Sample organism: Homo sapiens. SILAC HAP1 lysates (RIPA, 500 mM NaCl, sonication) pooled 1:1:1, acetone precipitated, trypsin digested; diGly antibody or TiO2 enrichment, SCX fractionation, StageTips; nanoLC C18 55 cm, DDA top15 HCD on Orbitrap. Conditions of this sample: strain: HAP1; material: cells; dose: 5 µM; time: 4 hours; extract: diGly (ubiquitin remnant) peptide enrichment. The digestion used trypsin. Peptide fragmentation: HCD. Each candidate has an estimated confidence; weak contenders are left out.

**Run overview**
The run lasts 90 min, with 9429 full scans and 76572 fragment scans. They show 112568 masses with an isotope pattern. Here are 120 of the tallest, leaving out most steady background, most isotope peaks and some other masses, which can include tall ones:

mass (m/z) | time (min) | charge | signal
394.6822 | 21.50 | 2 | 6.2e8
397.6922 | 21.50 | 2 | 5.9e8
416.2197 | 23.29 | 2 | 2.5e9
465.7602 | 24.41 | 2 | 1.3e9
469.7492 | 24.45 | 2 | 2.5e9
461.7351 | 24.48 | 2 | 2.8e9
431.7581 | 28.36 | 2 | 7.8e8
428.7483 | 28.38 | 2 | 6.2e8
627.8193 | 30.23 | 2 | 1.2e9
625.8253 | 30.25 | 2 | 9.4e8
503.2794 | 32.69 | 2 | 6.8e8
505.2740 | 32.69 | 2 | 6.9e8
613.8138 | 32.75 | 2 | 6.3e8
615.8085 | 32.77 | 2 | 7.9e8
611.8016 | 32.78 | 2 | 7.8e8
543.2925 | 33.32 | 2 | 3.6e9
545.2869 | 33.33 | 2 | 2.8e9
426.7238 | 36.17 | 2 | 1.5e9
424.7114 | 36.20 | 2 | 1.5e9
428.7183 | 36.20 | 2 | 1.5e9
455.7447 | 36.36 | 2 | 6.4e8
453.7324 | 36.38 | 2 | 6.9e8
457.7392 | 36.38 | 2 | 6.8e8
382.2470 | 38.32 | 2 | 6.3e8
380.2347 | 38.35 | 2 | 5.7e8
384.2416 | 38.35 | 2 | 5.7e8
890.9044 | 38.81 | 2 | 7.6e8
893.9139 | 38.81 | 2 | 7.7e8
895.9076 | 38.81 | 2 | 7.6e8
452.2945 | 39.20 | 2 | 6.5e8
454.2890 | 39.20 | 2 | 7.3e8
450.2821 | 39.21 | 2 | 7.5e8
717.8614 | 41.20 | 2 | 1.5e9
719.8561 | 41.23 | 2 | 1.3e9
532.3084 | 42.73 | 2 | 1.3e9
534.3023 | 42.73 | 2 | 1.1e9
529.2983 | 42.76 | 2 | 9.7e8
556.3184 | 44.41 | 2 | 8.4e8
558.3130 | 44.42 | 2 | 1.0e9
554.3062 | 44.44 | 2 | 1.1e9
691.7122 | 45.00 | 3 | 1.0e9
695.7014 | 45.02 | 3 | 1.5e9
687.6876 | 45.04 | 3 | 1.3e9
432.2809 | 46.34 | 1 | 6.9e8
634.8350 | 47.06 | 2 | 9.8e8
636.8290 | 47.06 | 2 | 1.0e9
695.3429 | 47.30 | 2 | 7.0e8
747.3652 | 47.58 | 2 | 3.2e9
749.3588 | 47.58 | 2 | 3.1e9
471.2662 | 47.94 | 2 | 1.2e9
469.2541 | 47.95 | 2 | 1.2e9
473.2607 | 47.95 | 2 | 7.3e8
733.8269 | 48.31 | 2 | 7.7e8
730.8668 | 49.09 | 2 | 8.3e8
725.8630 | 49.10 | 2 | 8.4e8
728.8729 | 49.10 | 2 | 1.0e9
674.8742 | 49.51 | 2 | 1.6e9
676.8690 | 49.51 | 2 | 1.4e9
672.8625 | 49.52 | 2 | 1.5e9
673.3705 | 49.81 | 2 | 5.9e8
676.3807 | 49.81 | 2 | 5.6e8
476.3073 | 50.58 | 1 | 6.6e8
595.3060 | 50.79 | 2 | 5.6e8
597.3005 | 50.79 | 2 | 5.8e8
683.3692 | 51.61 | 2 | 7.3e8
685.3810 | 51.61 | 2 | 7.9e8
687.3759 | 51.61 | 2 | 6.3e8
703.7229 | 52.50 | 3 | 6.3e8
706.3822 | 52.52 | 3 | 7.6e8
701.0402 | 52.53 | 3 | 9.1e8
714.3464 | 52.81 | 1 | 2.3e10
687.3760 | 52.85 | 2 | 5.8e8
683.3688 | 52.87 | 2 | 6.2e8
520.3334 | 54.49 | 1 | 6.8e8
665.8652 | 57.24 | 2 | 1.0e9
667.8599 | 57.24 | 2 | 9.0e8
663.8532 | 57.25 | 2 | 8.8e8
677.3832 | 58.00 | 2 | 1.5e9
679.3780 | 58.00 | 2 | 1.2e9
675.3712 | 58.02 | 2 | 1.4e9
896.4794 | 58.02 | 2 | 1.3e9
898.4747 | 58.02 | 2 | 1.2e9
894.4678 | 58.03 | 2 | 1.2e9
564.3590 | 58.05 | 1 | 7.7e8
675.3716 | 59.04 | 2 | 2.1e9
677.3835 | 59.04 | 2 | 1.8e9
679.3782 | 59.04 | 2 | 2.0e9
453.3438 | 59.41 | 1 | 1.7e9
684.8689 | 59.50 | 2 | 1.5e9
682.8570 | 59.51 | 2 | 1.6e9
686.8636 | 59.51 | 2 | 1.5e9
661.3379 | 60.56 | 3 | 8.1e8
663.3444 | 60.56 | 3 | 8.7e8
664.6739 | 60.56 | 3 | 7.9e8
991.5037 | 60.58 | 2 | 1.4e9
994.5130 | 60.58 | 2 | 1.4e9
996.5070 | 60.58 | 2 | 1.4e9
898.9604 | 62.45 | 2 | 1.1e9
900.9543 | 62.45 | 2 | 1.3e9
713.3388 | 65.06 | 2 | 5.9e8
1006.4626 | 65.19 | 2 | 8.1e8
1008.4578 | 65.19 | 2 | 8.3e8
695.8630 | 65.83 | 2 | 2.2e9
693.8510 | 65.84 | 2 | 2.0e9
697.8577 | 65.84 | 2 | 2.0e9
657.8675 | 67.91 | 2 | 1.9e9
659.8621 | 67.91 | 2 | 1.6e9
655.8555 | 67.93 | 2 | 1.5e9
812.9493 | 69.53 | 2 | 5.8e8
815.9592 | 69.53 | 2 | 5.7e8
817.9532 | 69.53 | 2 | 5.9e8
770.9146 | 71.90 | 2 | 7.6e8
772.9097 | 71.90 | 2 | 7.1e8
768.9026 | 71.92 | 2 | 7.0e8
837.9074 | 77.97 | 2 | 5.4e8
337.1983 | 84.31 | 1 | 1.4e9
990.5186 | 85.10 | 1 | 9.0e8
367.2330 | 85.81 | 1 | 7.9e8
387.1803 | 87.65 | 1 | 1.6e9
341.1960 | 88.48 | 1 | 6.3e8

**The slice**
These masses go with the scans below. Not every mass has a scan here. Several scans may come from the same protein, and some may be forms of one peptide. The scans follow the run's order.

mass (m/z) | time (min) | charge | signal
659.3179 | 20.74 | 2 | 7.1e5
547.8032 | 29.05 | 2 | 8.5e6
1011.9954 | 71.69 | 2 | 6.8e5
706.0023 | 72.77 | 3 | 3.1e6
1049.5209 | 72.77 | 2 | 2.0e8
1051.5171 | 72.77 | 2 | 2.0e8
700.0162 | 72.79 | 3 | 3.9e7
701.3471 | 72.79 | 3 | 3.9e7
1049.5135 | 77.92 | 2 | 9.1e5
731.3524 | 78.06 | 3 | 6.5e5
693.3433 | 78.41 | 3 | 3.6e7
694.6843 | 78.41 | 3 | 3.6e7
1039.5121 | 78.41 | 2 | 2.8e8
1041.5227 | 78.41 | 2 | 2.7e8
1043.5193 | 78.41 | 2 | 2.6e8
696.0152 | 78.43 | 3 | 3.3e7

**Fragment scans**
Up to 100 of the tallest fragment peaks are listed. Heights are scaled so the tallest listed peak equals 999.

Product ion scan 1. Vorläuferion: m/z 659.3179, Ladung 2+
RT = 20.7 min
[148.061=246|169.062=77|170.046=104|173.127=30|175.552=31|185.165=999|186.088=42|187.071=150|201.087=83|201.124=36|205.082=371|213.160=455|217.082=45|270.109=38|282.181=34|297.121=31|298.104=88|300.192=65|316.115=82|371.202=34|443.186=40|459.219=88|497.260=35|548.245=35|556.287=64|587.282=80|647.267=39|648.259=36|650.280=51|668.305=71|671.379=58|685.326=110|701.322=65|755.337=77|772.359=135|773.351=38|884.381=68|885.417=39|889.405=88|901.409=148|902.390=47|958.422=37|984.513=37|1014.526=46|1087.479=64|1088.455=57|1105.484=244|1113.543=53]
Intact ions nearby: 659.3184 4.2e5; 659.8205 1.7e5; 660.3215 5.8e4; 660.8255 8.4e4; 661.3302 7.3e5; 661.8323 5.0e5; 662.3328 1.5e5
Identified fragments:
148.06  y1
173.13  int(LS-CO)
185.17  a2
186.09  int(NA)
187.07  y2-H2O
201.09  int(AE)
201.12  int(LS)
205.08  y2
213.16  b2
217.08  int(SE)
282.18  b3-H2O
300.19  b3
316.12  y3-H2O
371.20  int(K[GG]Q)
459.22  int(SEK[GG])
556.29  int(K[GG]QNA)
587.28  int(SEK[GG]Q)
647.27  y6
671.38  b5
889.41  y7
984.51  b8
1087.48  y9-H2O
1088.46  y9-NH3
1105.48  y9
1113.54  b9
First choice: VLSEK[GG]QNAEGE (99%)
Source protein: rRNA-processing protein UTP23 homolog (UTP23, Q9BRU9)

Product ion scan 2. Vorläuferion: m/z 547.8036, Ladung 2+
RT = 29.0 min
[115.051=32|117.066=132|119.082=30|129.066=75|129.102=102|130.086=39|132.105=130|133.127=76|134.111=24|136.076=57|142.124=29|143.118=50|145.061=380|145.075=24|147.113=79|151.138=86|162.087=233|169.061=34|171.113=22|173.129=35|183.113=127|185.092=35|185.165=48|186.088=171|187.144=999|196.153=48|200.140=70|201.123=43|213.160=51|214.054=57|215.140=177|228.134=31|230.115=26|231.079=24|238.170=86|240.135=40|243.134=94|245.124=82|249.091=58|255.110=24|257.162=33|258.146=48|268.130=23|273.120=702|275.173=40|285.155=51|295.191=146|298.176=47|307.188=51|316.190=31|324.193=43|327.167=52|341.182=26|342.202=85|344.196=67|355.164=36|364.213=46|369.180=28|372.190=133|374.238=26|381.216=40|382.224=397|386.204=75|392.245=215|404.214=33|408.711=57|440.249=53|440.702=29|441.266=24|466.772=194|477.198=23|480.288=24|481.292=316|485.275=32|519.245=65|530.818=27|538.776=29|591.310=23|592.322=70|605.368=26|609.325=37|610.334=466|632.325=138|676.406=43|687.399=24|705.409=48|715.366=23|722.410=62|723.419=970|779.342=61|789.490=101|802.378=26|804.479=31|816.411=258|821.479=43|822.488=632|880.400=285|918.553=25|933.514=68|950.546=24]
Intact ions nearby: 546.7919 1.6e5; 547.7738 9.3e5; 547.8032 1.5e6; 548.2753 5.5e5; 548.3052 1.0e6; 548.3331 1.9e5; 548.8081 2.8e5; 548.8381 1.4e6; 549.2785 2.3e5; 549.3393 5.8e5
Identified fragments: -
First choice: none found

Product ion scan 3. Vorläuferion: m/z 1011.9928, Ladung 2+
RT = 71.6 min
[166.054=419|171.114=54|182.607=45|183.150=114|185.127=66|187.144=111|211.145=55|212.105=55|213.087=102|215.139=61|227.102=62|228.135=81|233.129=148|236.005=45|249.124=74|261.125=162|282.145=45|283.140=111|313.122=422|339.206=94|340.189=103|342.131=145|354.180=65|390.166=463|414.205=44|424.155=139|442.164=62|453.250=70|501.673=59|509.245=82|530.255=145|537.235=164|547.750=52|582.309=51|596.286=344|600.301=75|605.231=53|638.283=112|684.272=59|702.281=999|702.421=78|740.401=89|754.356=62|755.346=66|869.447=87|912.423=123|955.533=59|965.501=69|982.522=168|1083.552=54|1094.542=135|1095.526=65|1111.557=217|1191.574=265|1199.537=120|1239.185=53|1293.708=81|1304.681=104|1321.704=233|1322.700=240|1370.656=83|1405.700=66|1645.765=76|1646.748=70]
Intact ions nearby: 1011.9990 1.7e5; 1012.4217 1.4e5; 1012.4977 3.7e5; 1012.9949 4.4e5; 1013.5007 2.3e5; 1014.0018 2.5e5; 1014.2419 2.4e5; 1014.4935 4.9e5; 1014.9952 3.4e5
Identified fragments:
166.05  y1
183.15  int(PI-CO)
211.15  int(PI)
227.10  int(EP)
233.13  int(PY-CO)
249.12  y2-CH4SO
261.13  int(PY)
313.12  y2
340.19  int(PEL)
390.17  int(PYE)
424.16  y3-H2O
442.16  y3
530.26  b5
537.24  int(PYEF)
600.30  int(PIPYE)
605.23  y4
638.28  y5-CH4SO
684.27  y5-H2O
702.28  y5
869.45  b8
912.42  y7
965.50  b9-NH3
982.52  b9
1094.54  b10-NH3
1111.56  b10
1293.71  a12
1304.68  b12-NH3
1321.70  b12
1322.70  b12 isotope
First choice: TNGKEPELLEPIPYEFM[Oxidation] (99%)
Source protein: Large ribosomal subunit protein eL21 (RPL21, P46778)

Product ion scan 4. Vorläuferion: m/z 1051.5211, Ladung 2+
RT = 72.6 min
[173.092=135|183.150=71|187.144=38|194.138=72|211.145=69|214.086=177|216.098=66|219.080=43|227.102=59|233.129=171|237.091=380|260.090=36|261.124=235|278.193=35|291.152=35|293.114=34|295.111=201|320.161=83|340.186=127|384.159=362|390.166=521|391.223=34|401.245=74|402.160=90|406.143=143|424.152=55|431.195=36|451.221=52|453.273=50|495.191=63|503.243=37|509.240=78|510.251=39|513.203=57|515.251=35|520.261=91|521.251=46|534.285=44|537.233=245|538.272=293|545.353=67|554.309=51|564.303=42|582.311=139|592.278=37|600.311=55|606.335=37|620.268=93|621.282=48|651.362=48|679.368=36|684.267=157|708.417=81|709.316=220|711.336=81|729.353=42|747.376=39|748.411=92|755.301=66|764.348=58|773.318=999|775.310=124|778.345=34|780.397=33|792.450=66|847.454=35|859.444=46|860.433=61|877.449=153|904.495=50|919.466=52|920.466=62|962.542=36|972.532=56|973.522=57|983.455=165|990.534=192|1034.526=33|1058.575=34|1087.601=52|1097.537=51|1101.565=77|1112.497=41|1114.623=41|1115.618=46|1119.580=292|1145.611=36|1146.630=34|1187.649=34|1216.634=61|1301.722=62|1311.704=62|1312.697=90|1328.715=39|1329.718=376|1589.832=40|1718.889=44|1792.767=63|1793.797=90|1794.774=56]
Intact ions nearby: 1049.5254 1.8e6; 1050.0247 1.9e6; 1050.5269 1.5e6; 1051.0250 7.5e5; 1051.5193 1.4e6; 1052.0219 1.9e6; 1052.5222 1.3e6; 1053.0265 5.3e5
Identified fragments:
173.09  y2-CH4SO
183.15  int(PI-CO)
194.14  int(GK[Label:13C(6)15N(2)])
211.15  int(PI)
216.10  b2
219.08  y2-H2O
227.10  int(EP)
233.13  int(PY-CO)
237.09  y2
261.12  int(PY)
293.11  int(YE)
295.11  int(FM[Oxidation])
320.16  y3-CH4SO
340.19  int(PEL)
384.16  y3
390.17  int(PYE)
391.22  b4-H2O
406.14  int(EFM[Oxidation]-H2O)
424.15  int(EFM[Oxidation])
453.27  int(PELL)
495.19  y4-H2O
513.20  y4
520.26  b5-H2O
521.25  b5-NH3
537.23  int(PYEF)
538.27  b5
582.31  int(PELLE)
600.31  b11-NH3(2+)
679.37  int(PELLEP)
684.27  int(PYEFM[Oxidation])
709.32  y6-CH4SO
747.38  int(PIPYEF)
755.30  y6-H2O
773.32  y6
859.44  b8-H2O
860.43  b8-NH3
877.45  b8
962.54  a9
972.53  b9-H2O
983.46  y8
990.53  b9
1101.57  b10-H2O
1112.50  y9
1119.58  b10
1216.63  b11
1301.72  a12
1311.70  b12-H2O
1312.70  b12-NH3
1329.72  b12
1589.83  b14
1718.89  b15
First choice: TNGK[Label:13C(6)15N(2)]EPELLEPIPYEFM[Oxidation]A (99%)
Source protein: Large ribosomal subunit protein eL21 (RPL21, P46778)

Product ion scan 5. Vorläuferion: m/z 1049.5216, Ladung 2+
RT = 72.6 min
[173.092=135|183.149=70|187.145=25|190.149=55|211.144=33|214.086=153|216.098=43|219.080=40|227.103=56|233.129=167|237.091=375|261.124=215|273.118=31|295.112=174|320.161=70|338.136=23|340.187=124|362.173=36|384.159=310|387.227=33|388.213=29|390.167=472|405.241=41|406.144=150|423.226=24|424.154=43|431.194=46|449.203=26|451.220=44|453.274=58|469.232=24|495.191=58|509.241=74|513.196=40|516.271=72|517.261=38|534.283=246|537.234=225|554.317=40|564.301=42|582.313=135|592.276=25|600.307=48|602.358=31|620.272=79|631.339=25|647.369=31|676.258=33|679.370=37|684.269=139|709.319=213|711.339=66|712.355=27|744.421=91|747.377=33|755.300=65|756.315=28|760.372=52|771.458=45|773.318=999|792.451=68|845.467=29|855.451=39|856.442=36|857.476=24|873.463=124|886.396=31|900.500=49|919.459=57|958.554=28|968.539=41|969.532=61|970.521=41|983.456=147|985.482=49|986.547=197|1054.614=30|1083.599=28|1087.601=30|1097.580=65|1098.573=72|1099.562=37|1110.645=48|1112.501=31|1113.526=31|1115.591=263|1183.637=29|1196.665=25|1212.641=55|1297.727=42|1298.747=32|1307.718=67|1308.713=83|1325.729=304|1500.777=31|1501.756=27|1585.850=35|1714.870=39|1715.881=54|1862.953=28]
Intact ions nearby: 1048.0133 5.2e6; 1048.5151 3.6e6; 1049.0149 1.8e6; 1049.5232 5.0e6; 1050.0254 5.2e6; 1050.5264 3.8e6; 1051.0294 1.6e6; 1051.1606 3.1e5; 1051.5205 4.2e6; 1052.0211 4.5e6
Relative to scan 4, the neutral mass is about 4.00 Da lighter. Shared peaks include scan 4's b2, y2, y3, y4, y6, y8 and y9. Moved by the same mass: that scan's b5 to 534.28, b8 to 873.46, b9 to 986.55, b10 to 1115.59, b11 to 1212.64.
Identified fragments:
173.09  y2-CH4SO
183.15  int(PI-CO)
190.15  int(GK[Label:2H(4)])
211.14  int(PI)
216.10  b2
219.08  y2-H2O
227.10  int(EP)
233.13  int(PY-CO)
237.09  y2
261.12  int(PY)
273.12  b3
295.11  int(FM[Oxidation])
320.16  y3-CH4SO
340.19  int(PEL)
384.16  y3
387.23  b4-H2O
388.21  b4-NH3
390.17  int(PYE)
405.24  b4
406.14  int(EFM[Oxidation]-H2O)
424.15  int(EFM[Oxidation])
449.20  y4-CH4SO
453.27  int(PELL)
469.23  int(EPEL)
495.19  y4-H2O
513.20  y4
516.27  b5-H2O
517.26  b5-NH3
534.28  b5
537.23  int(PYEF)
582.31  int(PELLE)
600.31  int(PIPYE)
631.34  b6
676.26  y5
679.37  int(PELLEP)
684.27  int(PYEFM[Oxidation])
709.32  y6-CH4SO
747.38  int(PIPYEF)
755.30  y6-H2O
760.37  b7
773.32  y6
845.47  a8
855.45  b8-H2O
856.44  b8-NH3
873.46  b8
886.40  y7
919.46  y8-CH4SO
958.55  a9
968.54  b9-H2O
969.53  b9-NH3
983.46  y8
986.55  b9
1087.60  a10
1097.58  b10-H2O
1098.57  b10-NH3
1112.50  y9
1115.59  b10
1212.64  b11
1297.73  a12
1307.72  b12-H2O
1308.71  b12-NH3
1325.73  b12
1585.85  b14
1714.87  b15
1715.88  b15 isotope
First choice: TNGK[Label:2H(4)]EPELLEPIPYEFM[Oxidation]A (99%)
Source protein: Large ribosomal subunit protein eL21 (RPL21, P46778)

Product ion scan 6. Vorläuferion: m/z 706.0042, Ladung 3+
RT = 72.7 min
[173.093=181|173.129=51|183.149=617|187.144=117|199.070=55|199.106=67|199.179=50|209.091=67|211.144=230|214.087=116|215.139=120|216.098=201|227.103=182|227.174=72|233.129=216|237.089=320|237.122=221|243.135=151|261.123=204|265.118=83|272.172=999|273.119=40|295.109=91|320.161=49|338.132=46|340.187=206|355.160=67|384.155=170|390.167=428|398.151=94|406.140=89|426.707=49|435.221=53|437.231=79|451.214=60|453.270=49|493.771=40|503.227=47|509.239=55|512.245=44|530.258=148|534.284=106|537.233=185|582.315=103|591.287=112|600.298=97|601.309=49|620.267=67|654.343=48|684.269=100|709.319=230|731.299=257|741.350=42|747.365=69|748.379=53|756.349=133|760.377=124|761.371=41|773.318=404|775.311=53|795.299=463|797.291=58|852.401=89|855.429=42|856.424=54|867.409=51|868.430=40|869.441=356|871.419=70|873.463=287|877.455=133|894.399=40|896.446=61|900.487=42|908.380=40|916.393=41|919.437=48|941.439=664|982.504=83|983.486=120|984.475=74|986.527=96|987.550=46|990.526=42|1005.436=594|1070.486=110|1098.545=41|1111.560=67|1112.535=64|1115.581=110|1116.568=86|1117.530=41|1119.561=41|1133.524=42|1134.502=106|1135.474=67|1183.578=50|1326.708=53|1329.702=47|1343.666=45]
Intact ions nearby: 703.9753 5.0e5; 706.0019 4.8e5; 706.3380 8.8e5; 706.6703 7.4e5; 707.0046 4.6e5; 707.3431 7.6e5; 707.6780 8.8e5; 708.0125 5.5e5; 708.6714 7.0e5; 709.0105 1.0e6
Relative to scan 4, the neutral mass is about 13.96 Da heavier. Recurring here: scan 4's b2, y2 and y3.
Identified fragments:
173.09  y2-CH4SO
199.07  b2-NH3
216.10  b2
237.09  y2
273.12  b3
320.16  y3-CH4SO
340.19  int(PEL)
384.16  y3
426.71  b8-NH3(2+)
435.22  b8(2+)
453.27  int(PELL)
512.25  b5-H2O
530.26  b5
582.32  int(PELLE)
731.30  y6-CH4SO
756.35  b7
795.30  y6
852.40  b8-NH3
869.44  b8
908.38  y7
941.44  y8-CH4SO
982.50  b9
1005.44  y8
1111.56  b10
First choice: TNGKEPELLEPIPYEFM[Oxidation]A plus a sodium ion in place of a proton (+21.982 Da), site not determined (90%)
Source protein: Large ribosomal subunit protein eL21 (RPL21, P46778)

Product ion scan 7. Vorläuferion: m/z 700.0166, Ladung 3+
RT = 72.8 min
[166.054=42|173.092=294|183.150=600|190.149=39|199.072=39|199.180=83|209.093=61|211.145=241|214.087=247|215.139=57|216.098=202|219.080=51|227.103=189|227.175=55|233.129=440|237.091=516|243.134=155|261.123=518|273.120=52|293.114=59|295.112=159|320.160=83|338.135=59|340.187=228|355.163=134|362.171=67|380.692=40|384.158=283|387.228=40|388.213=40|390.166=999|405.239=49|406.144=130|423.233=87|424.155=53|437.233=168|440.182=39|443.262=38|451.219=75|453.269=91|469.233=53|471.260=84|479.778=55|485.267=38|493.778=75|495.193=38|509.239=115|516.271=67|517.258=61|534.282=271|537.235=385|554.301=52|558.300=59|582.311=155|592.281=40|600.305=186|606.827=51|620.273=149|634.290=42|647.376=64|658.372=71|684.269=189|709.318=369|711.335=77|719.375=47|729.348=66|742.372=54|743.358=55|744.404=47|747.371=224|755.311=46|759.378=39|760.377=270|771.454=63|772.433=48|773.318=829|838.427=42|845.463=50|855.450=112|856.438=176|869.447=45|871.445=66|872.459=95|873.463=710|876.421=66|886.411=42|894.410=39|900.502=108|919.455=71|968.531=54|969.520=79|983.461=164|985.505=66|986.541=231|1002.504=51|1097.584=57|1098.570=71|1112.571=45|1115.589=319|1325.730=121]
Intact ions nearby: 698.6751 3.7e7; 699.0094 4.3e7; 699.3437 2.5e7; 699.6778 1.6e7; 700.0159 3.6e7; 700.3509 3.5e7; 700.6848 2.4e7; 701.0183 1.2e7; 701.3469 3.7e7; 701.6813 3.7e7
The same neutral mass as scan 5, at another charge and at about the same time. The peaks in common include scan 5's b9, b10, b12, y2, y3, y6, y7 and y8.
Identified fragments:
173.09  y2-CH4SO
199.07  b2-NH3
216.10  b2
219.08  y2-H2O
237.09  y2
273.12  b3
320.16  y3-CH4SO
340.19  int(PEL)
380.69  b7(2+)
384.16  y3
387.23  b4-H2O
388.21  b4-NH3
390.17  int(PYE)
405.24  b4
406.14  int(EFM[Oxidation]-H2O)
424.16  int(EFM[Oxidation])
437.23  b8(2+)
440.18  int(YEF)
453.27  int(PELL)
469.23  int(EPEL)
471.26  int(PIPY)
485.27  b9-NH3(2+)
493.78  b9(2+)
495.19  y4-H2O
516.27  b5-H2O
517.26  b5-NH3
534.28  b5
537.24  int(PYEF)
558.30  b10(2+)
582.31  int(PELLE)
600.31  int(PIPYE)
606.83  b11(2+)
684.27  int(PYEFM[Oxidation])
709.32  y6-CH4SO
742.37  b7-H2O
743.36  b7-NH3
747.37  int(PIPYEF)
755.31  y6-H2O
760.38  b7
773.32  y6
845.46  a8
855.45  b8-H2O
856.44  b8-NH3
873.46  b8
886.41  y7
919.46  y8-CH4SO
968.53  b9-H2O
969.52  b9-NH3
983.46  y8
986.54  b9
1097.58  b10-H2O
1098.57  b10-NH3
1115.59  b10
1325.73  b12
First choice: TNGK[Label:2H(4)]EPELLEPIPYEFM[Oxidation]A (99%)
Source protein: Large ribosomal subunit protein eL21 (RPL21, P46778)

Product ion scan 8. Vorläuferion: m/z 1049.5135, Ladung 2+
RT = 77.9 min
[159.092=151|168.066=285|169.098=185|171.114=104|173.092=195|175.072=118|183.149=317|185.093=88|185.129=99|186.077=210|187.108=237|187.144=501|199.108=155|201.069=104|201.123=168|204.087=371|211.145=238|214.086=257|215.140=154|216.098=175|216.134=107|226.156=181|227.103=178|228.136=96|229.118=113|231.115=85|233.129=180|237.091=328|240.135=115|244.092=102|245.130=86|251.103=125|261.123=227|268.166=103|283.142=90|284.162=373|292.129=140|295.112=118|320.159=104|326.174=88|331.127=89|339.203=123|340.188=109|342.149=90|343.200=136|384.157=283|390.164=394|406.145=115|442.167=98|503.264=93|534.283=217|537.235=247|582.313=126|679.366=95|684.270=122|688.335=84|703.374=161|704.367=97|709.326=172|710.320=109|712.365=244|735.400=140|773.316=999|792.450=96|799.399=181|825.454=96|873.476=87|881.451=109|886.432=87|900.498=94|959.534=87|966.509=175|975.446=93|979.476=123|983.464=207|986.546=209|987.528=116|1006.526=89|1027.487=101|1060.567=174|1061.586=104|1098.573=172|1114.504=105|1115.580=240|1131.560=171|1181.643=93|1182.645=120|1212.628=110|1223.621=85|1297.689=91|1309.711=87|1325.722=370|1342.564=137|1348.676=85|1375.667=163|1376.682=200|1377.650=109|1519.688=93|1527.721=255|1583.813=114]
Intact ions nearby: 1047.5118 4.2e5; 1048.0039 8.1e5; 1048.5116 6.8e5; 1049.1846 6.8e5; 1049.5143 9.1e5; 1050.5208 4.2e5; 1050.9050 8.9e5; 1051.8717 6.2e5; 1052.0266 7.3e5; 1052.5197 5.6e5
The same neutral mass as scan 7, in a different charge state, but 5 min later. The peaks in common include scan 7's b8, b9, b10, b12, y2, y3, y6 and y8.
Identified fragments:
173.09  y2-CH4SO
216.10  b2
237.09  y2
320.16  y3-CH4SO
340.19  int(PEL)
384.16  y3
390.16  int(PYE)
534.28  b5
537.24  int(PYEF)
582.31  int(PELLE)
679.37  int(PELLEP)
684.27  int(PYEFM[Oxidation])
703.37  b13-NH3(2+)
773.32  y6
873.48  b8
983.46  y8
986.55  b9
1098.57  b10-NH3
1115.58  b10
1212.63  b11
1325.72  b12
First choice: TNGK[Label:2H(4)]EPELLEPIPYEFM[Oxidation]A (90%)
Source protein: Large ribosomal subunit protein eL21 (RPL21, P46778)

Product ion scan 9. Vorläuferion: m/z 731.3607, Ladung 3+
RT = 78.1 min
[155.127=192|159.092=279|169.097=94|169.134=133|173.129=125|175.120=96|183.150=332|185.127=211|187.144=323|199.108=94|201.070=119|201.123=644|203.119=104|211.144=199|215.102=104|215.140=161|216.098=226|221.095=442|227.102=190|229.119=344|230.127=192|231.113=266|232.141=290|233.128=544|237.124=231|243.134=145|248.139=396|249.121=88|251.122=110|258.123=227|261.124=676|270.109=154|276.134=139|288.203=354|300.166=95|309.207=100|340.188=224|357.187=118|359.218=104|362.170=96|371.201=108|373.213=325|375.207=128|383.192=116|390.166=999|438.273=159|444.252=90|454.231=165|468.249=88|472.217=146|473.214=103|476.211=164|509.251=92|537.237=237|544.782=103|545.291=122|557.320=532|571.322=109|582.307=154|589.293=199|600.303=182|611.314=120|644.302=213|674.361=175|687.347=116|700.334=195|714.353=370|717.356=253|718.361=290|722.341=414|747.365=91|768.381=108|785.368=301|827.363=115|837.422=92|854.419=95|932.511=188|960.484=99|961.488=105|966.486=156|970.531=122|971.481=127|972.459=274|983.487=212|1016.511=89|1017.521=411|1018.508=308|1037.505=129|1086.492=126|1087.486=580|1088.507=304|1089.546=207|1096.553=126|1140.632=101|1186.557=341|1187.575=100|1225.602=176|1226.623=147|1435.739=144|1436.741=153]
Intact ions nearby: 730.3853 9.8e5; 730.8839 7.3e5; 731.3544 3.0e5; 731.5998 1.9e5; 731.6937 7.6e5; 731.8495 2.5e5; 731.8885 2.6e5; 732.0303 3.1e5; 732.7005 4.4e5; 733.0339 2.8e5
Identified fragments:
216.10  b2
221.10  y2
362.17  b6-H2O(2+)
644.30  b5
718.36  b12(2+)
960.48  y15(2+)
983.49  b8
1037.51  y17-NH3(2+)
1096.55  b9
1225.60  b10
1435.74  b12
1436.74  b12 isotope
First choice: TNGK[GG]EPELLEPIPYEFMA (90%)
Source protein: Large ribosomal subunit protein eL21 (RPL21, P46778)

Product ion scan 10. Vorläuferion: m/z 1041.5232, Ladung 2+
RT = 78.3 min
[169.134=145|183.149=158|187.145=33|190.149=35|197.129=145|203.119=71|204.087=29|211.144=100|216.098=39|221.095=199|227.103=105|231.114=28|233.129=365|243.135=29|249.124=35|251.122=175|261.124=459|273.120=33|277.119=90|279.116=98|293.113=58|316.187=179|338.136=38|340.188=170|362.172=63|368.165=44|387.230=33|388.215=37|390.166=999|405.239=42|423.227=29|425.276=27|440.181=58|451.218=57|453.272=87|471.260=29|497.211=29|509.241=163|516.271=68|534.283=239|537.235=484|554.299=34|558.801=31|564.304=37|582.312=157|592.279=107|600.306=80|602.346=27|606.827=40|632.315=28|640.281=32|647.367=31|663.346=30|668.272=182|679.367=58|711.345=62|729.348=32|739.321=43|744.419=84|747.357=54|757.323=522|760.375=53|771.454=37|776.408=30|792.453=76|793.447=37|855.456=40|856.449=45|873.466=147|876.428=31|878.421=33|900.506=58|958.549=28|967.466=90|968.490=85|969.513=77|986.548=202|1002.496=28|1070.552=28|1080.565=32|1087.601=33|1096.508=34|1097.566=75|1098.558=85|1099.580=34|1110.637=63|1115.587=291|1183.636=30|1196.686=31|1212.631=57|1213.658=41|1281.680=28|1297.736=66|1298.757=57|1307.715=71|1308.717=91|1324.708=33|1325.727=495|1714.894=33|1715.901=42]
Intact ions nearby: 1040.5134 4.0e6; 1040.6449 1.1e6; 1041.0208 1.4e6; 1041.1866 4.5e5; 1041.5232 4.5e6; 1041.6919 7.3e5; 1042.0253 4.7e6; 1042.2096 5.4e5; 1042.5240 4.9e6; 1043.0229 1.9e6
Relative to scan 8, this peptide measures about 15.98 Da lighter. The peaks in common include scan 8's b2, b5, b8, b9, b10, b11 and b12. Shifted by that mass: that scan's y6 to 757.32, y8 to 967.47.
Identified fragments:
216.10  b2
221.10  y2
273.12  b3
340.19  int(PEL)
368.17  y3
387.23  b4-H2O
388.22  b4-NH3
390.17  int(PYE)
405.24  b4
440.18  int(YEF)
453.27  int(PELL)
471.26  int(PIPY)
497.21  y4
516.27  b5-H2O
534.28  b5
537.24  int(PYEF)
582.31  int(PELLE)
600.31  int(PIPYE)
606.83  b11(2+)
679.37  int(PELLEP)
739.32  y6-H2O
757.32  y6
760.38  b7
855.46  b8-H2O
856.45  b8-NH3
873.47  b8
958.55  a9
967.47  y8
969.51  b9-NH3
986.55  b9
1087.60  a10
1096.51  y9
1097.57  b10-H2O
1098.56  b10-NH3
1115.59  b10
1212.63  b11
1297.74  a12
1307.72  b12-H2O
1308.72  b12-NH3
1325.73  b12
1714.89  b15
1715.90  b15 isotope
First choice: TNGK[Label:2H(4)]EPELLEPIPYEFMA (99%)
Source protein: Large ribosomal subunit protein eL21 (RPL21, P46778)

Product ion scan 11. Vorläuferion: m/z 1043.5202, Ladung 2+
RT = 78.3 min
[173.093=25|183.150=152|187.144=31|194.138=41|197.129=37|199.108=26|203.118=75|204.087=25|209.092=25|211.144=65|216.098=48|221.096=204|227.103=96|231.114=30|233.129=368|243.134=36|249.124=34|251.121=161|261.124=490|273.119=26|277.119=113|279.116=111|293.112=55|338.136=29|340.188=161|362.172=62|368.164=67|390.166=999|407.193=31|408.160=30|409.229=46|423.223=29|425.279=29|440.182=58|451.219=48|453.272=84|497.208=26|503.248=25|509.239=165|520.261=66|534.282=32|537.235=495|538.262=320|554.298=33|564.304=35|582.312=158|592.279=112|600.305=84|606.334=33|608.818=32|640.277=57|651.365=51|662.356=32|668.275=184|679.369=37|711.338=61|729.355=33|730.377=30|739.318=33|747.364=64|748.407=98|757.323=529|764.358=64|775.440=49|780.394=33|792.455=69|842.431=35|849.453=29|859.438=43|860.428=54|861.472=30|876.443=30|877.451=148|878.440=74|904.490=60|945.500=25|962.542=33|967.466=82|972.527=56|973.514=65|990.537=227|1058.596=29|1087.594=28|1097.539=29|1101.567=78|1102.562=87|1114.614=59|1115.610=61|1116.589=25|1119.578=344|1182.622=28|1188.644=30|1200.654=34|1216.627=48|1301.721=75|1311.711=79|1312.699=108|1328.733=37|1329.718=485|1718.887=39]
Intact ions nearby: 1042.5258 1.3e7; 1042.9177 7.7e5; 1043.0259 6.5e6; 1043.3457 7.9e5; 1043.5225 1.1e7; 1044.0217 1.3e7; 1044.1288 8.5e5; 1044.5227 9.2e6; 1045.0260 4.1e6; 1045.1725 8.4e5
Against scan 4, the neutral mass is about 16.00 Da lighter. Recurring here: that scan's b2, b8, b9, b10, b11, b12 and b15. Shifted by that mass: scan 4's y2 to 221.10, y3 to 368.16, y4 to 497.21, y6 to 757.32, y8 to 967.47.
Identified fragments:
216.10  b2
221.10  y2
273.12  b3
340.19  int(PEL)
368.16  y3
390.17  int(PYE)
408.16  int(EFM)
409.23  b4
440.18  int(YEF)
453.27  int(PELL)
497.21  y4
503.25  int(IPYE)
520.26  b5-H2O
537.24  int(PYEF)
582.31  int(PELLE)
600.31  b11-NH3(2+)
608.82  b11(2+)
668.28  int(PYEFM)
679.37  int(PELLEP)
739.32  y6-H2O
757.32  y6
764.36  b7
849.45  a8
859.44  b8-H2O
860.43  b8-NH3
877.45  b8
962.54  a9
967.47  y8
972.53  b9-H2O
973.51  b9-NH3
990.54  b9
1101.57  b10-H2O
1102.56  b10-NH3
1119.58  b10
1216.63  b11
1301.72  a12
1311.71  b12-H2O
1312.70  b12-NH3
1329.72  b12
1718.89  b15
First choice: TNGK[Label:13C(6)15N(2)]EPELLEPIPYEFMA (99%)
Source protein: Large ribosomal subunit protein eL21 (RPL21, P46778)

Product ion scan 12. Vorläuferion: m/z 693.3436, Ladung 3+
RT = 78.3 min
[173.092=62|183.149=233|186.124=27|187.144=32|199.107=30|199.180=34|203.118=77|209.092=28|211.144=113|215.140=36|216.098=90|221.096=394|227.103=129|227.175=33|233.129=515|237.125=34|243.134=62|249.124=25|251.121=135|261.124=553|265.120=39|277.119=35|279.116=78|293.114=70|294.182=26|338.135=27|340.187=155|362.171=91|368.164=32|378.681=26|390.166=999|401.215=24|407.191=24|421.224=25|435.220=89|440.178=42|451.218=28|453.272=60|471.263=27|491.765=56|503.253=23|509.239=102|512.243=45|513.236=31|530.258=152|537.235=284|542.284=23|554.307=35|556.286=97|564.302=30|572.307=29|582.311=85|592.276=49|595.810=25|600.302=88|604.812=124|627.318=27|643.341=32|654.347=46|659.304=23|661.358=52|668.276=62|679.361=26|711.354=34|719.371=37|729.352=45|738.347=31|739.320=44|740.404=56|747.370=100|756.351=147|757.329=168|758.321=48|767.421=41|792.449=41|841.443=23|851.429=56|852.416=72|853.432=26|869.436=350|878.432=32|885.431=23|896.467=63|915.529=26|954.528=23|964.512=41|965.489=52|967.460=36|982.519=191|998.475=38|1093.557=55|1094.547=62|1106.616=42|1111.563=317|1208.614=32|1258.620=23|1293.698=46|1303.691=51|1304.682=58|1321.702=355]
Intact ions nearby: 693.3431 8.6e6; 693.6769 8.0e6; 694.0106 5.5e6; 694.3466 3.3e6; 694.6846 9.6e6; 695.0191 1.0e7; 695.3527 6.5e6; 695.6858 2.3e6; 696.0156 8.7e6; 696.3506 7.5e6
Compared with scan 10, this peptide measures about 4.02 Da lighter. The peaks in common include scan 10's b2, y2, y3, y6 and y8. Moved by the same mass: scan 10's b4 to 401.22, b5 to 530.26, b7 to 756.35, b8 to 869.44, b9 to 982.52.
Identified fragments:
216.10  b2
221.10  y2
340.19  int(PEL)
368.16  y3
378.68  b7(2+)
390.17  int(PYE)
401.22  b4
435.22  b8(2+)
453.27  int(PELL)
471.26  int(PIPY)
491.77  b9(2+)
503.25  int(IPYE)
512.24  b5-H2O
513.24  b5-NH3
530.26  b5
537.24  int(PYEF)
556.29  b10(2+)
582.31  int(PELLE)
595.81  b11-H2O(2+)
600.30  int(PIPYE)
604.81  b11(2+)
661.36  b12(2+)
668.28  int(PYEFM)
738.35  b7-H2O
739.32  b7-NH3
747.37  int(PIPYEF)
756.35  b7
757.33  y6
841.44  a8
851.43  b8-H2O
852.42  b8-NH3
869.44  b8
954.53  a9
964.51  b9-H2O
965.49  b9-NH3
967.46  y8
982.52  b9
1093.56  b10-H2O
1094.55  b10-NH3
1111.56  b10
1208.61  b11
1293.70  a12
1303.69  b12-H2O
1304.68  b12-NH3
1321.70  b12
First choice: TNGKEPELLEPIPYEFMA (99%)
Source protein: Large ribosomal subunit protein eL21 (RPL21, P46778)

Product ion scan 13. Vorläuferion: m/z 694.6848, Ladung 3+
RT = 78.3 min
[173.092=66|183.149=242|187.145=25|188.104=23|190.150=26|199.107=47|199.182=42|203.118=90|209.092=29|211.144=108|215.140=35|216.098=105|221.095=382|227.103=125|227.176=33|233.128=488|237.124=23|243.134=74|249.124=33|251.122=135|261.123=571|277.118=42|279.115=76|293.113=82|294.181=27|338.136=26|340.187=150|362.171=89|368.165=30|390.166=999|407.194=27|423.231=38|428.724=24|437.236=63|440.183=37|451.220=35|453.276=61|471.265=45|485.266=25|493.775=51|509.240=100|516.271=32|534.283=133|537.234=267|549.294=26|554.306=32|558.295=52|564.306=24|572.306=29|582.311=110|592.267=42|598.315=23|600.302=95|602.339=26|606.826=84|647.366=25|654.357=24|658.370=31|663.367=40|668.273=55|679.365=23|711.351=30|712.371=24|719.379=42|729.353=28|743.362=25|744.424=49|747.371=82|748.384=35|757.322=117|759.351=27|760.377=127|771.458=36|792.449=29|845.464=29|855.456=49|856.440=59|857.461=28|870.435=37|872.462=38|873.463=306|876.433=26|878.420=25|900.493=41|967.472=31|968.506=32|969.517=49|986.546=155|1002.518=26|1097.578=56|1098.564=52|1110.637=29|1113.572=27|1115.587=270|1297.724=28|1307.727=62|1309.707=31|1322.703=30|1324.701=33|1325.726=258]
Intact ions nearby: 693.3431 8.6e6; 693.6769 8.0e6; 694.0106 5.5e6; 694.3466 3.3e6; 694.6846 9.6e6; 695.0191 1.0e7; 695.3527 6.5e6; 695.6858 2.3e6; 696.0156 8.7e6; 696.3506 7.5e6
The same neutral mass as scan 10, in a different charge state and at about the same time. The peaks in common include that scan's b8, b9, b10, b11(2+), b12, y2, y3 and y6.
Identified fragments:
188.10  a2
216.10  b2
221.10  y2
340.19  int(PEL)
368.17  y3
390.17  int(PYE)
428.72  b8-NH3(2+)
437.24  b8(2+)
440.18  int(YEF)
485.27  b9-NH3(2+)
493.78  b9(2+)
516.27  b5-H2O
534.28  b5
537.23  int(PYEF)
549.29  b10-H2O(2+)
558.30  b10(2+)
582.31  int(PELLE)
598.32  b11-NH3(2+)
600.30  int(PIPYE)
606.83  b11(2+)
654.36  b12-H2O(2+)
663.37  b12(2+)
668.27  int(PYEFM)
679.37  int(PELLEP)
747.37  int(PIPYEF)
757.32  y6
760.38  b7
845.46  a8
855.46  b8-H2O
856.44  b8-NH3
873.46  b8
969.52  b9-NH3
986.55  b9
1097.58  b10-H2O
1098.56  b10-NH3
1115.59  b10
1297.72  a12
1307.73  b12-H2O
1325.73  b12
First choice: TNGK[Label:2H(4)]EPELLEPIPYEFMA (99%)
Source protein: Large ribosomal subunit protein eL21 (RPL21, P46778)

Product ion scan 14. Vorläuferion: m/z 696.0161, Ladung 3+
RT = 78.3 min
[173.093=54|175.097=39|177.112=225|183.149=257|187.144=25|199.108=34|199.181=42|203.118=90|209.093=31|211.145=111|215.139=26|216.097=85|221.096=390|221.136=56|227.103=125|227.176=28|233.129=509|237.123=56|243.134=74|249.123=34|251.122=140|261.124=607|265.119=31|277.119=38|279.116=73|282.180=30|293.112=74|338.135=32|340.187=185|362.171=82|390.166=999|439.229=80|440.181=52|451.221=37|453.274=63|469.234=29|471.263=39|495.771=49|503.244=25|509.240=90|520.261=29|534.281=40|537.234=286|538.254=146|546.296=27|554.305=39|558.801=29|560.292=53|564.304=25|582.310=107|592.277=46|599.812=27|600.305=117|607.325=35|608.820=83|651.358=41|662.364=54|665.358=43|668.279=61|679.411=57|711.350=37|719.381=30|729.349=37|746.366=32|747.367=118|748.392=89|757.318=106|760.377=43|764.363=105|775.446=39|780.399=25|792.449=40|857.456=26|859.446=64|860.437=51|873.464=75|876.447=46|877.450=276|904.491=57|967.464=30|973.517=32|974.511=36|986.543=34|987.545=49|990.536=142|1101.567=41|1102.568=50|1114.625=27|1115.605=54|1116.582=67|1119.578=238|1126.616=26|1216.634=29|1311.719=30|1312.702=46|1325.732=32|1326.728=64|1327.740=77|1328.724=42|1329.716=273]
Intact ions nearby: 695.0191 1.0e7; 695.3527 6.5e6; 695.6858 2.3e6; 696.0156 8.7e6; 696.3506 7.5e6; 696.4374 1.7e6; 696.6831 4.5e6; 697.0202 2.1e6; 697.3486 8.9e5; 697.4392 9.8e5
Same neutral mass as scan 11, in a different charge state and at about the same time. Shared peaks include that scan's b9, b10, b11, b11(2+), b12, y2, y6 and y8.
Identified fragments:
216.10  b2
221.10  y2
261.12  b5-NH3(2+)
340.19  int(PEL)
390.17  int(PYE)
439.23  b8(2+)
440.18  int(YEF)
453.27  int(PELL)
471.26  int(PIPY)
495.77  b9(2+)
520.26  b5-H2O
537.23  int(PYEF)
560.29  b10(2+)
582.31  int(PELLE)
599.81  b11-H2O(2+)
600.31  b11-NH3(2+)
608.82  b11(2+)
665.36  b12(2+)
668.28  int(PYEFM)
747.37  int(PIPYEF)
757.32  y6
764.36  b7
859.45  b8-H2O
877.45  b8
967.46  y8
973.52  b9-NH3
974.51  b9-NH3 isotope
990.54  b9
1101.57  b10-H2O
1102.57  b10-H2O isotope
1119.58  b10
1216.63  b11
1329.72  b12
First choice: TNGK[Label:13C(6)15N(2)]EPELLEPIPYEFMA (90%)
Source protein: Large ribosomal subunit protein eL21 (RPL21, P46778)

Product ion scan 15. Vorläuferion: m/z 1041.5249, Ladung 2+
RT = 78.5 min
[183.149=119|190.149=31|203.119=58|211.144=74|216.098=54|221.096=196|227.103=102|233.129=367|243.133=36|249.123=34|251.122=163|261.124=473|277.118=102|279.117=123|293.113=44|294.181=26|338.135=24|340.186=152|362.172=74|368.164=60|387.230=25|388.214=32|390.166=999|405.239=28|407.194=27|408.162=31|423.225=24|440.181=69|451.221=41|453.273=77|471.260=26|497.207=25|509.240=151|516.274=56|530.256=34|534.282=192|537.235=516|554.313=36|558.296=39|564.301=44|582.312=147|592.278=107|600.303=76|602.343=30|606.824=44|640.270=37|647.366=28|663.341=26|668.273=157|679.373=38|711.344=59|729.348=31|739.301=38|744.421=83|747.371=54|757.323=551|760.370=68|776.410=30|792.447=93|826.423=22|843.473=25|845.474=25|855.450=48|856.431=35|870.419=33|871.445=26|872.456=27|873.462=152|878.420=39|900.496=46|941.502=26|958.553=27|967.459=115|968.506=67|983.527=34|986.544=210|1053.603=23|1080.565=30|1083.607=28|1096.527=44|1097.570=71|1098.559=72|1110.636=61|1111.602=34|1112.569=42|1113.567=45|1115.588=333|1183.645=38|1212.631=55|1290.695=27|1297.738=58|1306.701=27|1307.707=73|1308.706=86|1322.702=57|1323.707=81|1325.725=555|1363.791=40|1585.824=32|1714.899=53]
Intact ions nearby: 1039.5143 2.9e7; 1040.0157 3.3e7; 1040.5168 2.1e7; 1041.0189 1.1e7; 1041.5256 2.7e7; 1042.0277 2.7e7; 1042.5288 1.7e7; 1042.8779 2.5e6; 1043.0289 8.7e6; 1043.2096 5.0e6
Same neutral mass as scan 13, in a different charge state and at about the same time. Shared peaks include scan 13's b9, b10, b10(2+), b11(2+), b12, y2, y3 and y6.
Identified fragments:
216.10  b2
221.10  y2
340.19  int(PEL)
368.16  y3
387.23  b4-H2O
388.21  b4-NH3
390.17  int(PYE)
405.24  b4
408.16  int(EFM)
440.18  int(YEF)
453.27  int(PELL)
471.26  int(PIPY)
497.21  y4
516.27  b5-H2O
534.28  b5
537.24  int(PYEF)
558.30  b10(2+)
582.31  int(PELLE)
600.30  int(PIPYE)
606.82  b11(2+)
668.27  int(PYEFM)
747.37  int(PIPYEF)
757.32  y6
855.45  b8-H2O
856.43  b8-NH3
873.46  b8
958.55  a9
967.46  y8
986.54  b9
1097.57  b10-H2O
1098.56  b10-NH3
1115.59  b10
1212.63  b11
1297.74  a12
1307.71  b12-H2O
1308.71  b12-NH3
1325.73  b12
1714.90  b15
First choice: TNGK[Label:2H(4)]EPELLEPIPYEFMA (99%)
Source protein: Large ribosomal subunit protein eL21 (RPL21, P46778)

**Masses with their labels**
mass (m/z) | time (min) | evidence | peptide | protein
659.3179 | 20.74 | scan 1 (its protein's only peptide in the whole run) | VLSEK[GG]QNAEGE | UTP23 (rests on one peptide)
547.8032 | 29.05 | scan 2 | unknown | -
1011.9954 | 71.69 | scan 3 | TNGKEPELLEPIPYEFM[Oxidation] | RPL21
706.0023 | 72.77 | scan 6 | TNGKEPELLEPIPYEFM[Oxidation]A and a sodium ion in place of a proton (+21.982 Da), position not fixed by the fragments | RPL21
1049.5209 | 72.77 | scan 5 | TNGK[Label:2H(4)]EPELLEPIPYEFM[Oxidation]A | RPL21
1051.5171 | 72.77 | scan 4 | TNGK[Label:13C(6)15N(2)]EPELLEPIPYEFM[Oxidation]A | RPL21
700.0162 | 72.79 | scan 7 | TNGK[Label:2H(4)]EPELLEPIPYEFM[Oxidation]A | RPL21
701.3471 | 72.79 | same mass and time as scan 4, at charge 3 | TNGK[Label:13C(6)15N(2)]EPELLEPIPYEFM[Oxidation]A | RPL21
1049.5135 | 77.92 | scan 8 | TNGK[Label:2H(4)]EPELLEPIPYEFM[Oxidation]A | RPL21
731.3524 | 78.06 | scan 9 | TNGK[GG]EPELLEPIPYEFMA | RPL21
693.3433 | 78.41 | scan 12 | TNGKEPELLEPIPYEFMA | RPL21
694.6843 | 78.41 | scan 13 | TNGK[Label:2H(4)]EPELLEPIPYEFMA | RPL21
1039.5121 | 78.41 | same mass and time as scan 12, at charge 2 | TNGKEPELLEPIPYEFMA | RPL21
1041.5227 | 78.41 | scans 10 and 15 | TNGK[Label:2H(4)]EPELLEPIPYEFMA | RPL21
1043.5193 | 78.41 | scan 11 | TNGK[Label:13C(6)15N(2)]EPELLEPIPYEFMA | RPL21
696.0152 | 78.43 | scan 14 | TNGK[Label:13C(6)15N(2)]EPELLEPIPYEFMA | RPL21

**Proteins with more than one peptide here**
- Scans 3, 4, 5, 6, 7, 8, 9, 10, 11, 12, 13, 14 and 15: 2 peptides of Large ribosomal subunit protein eL21 (RPL21, P46778). These scans cover residues 143-160 of its 160 residues.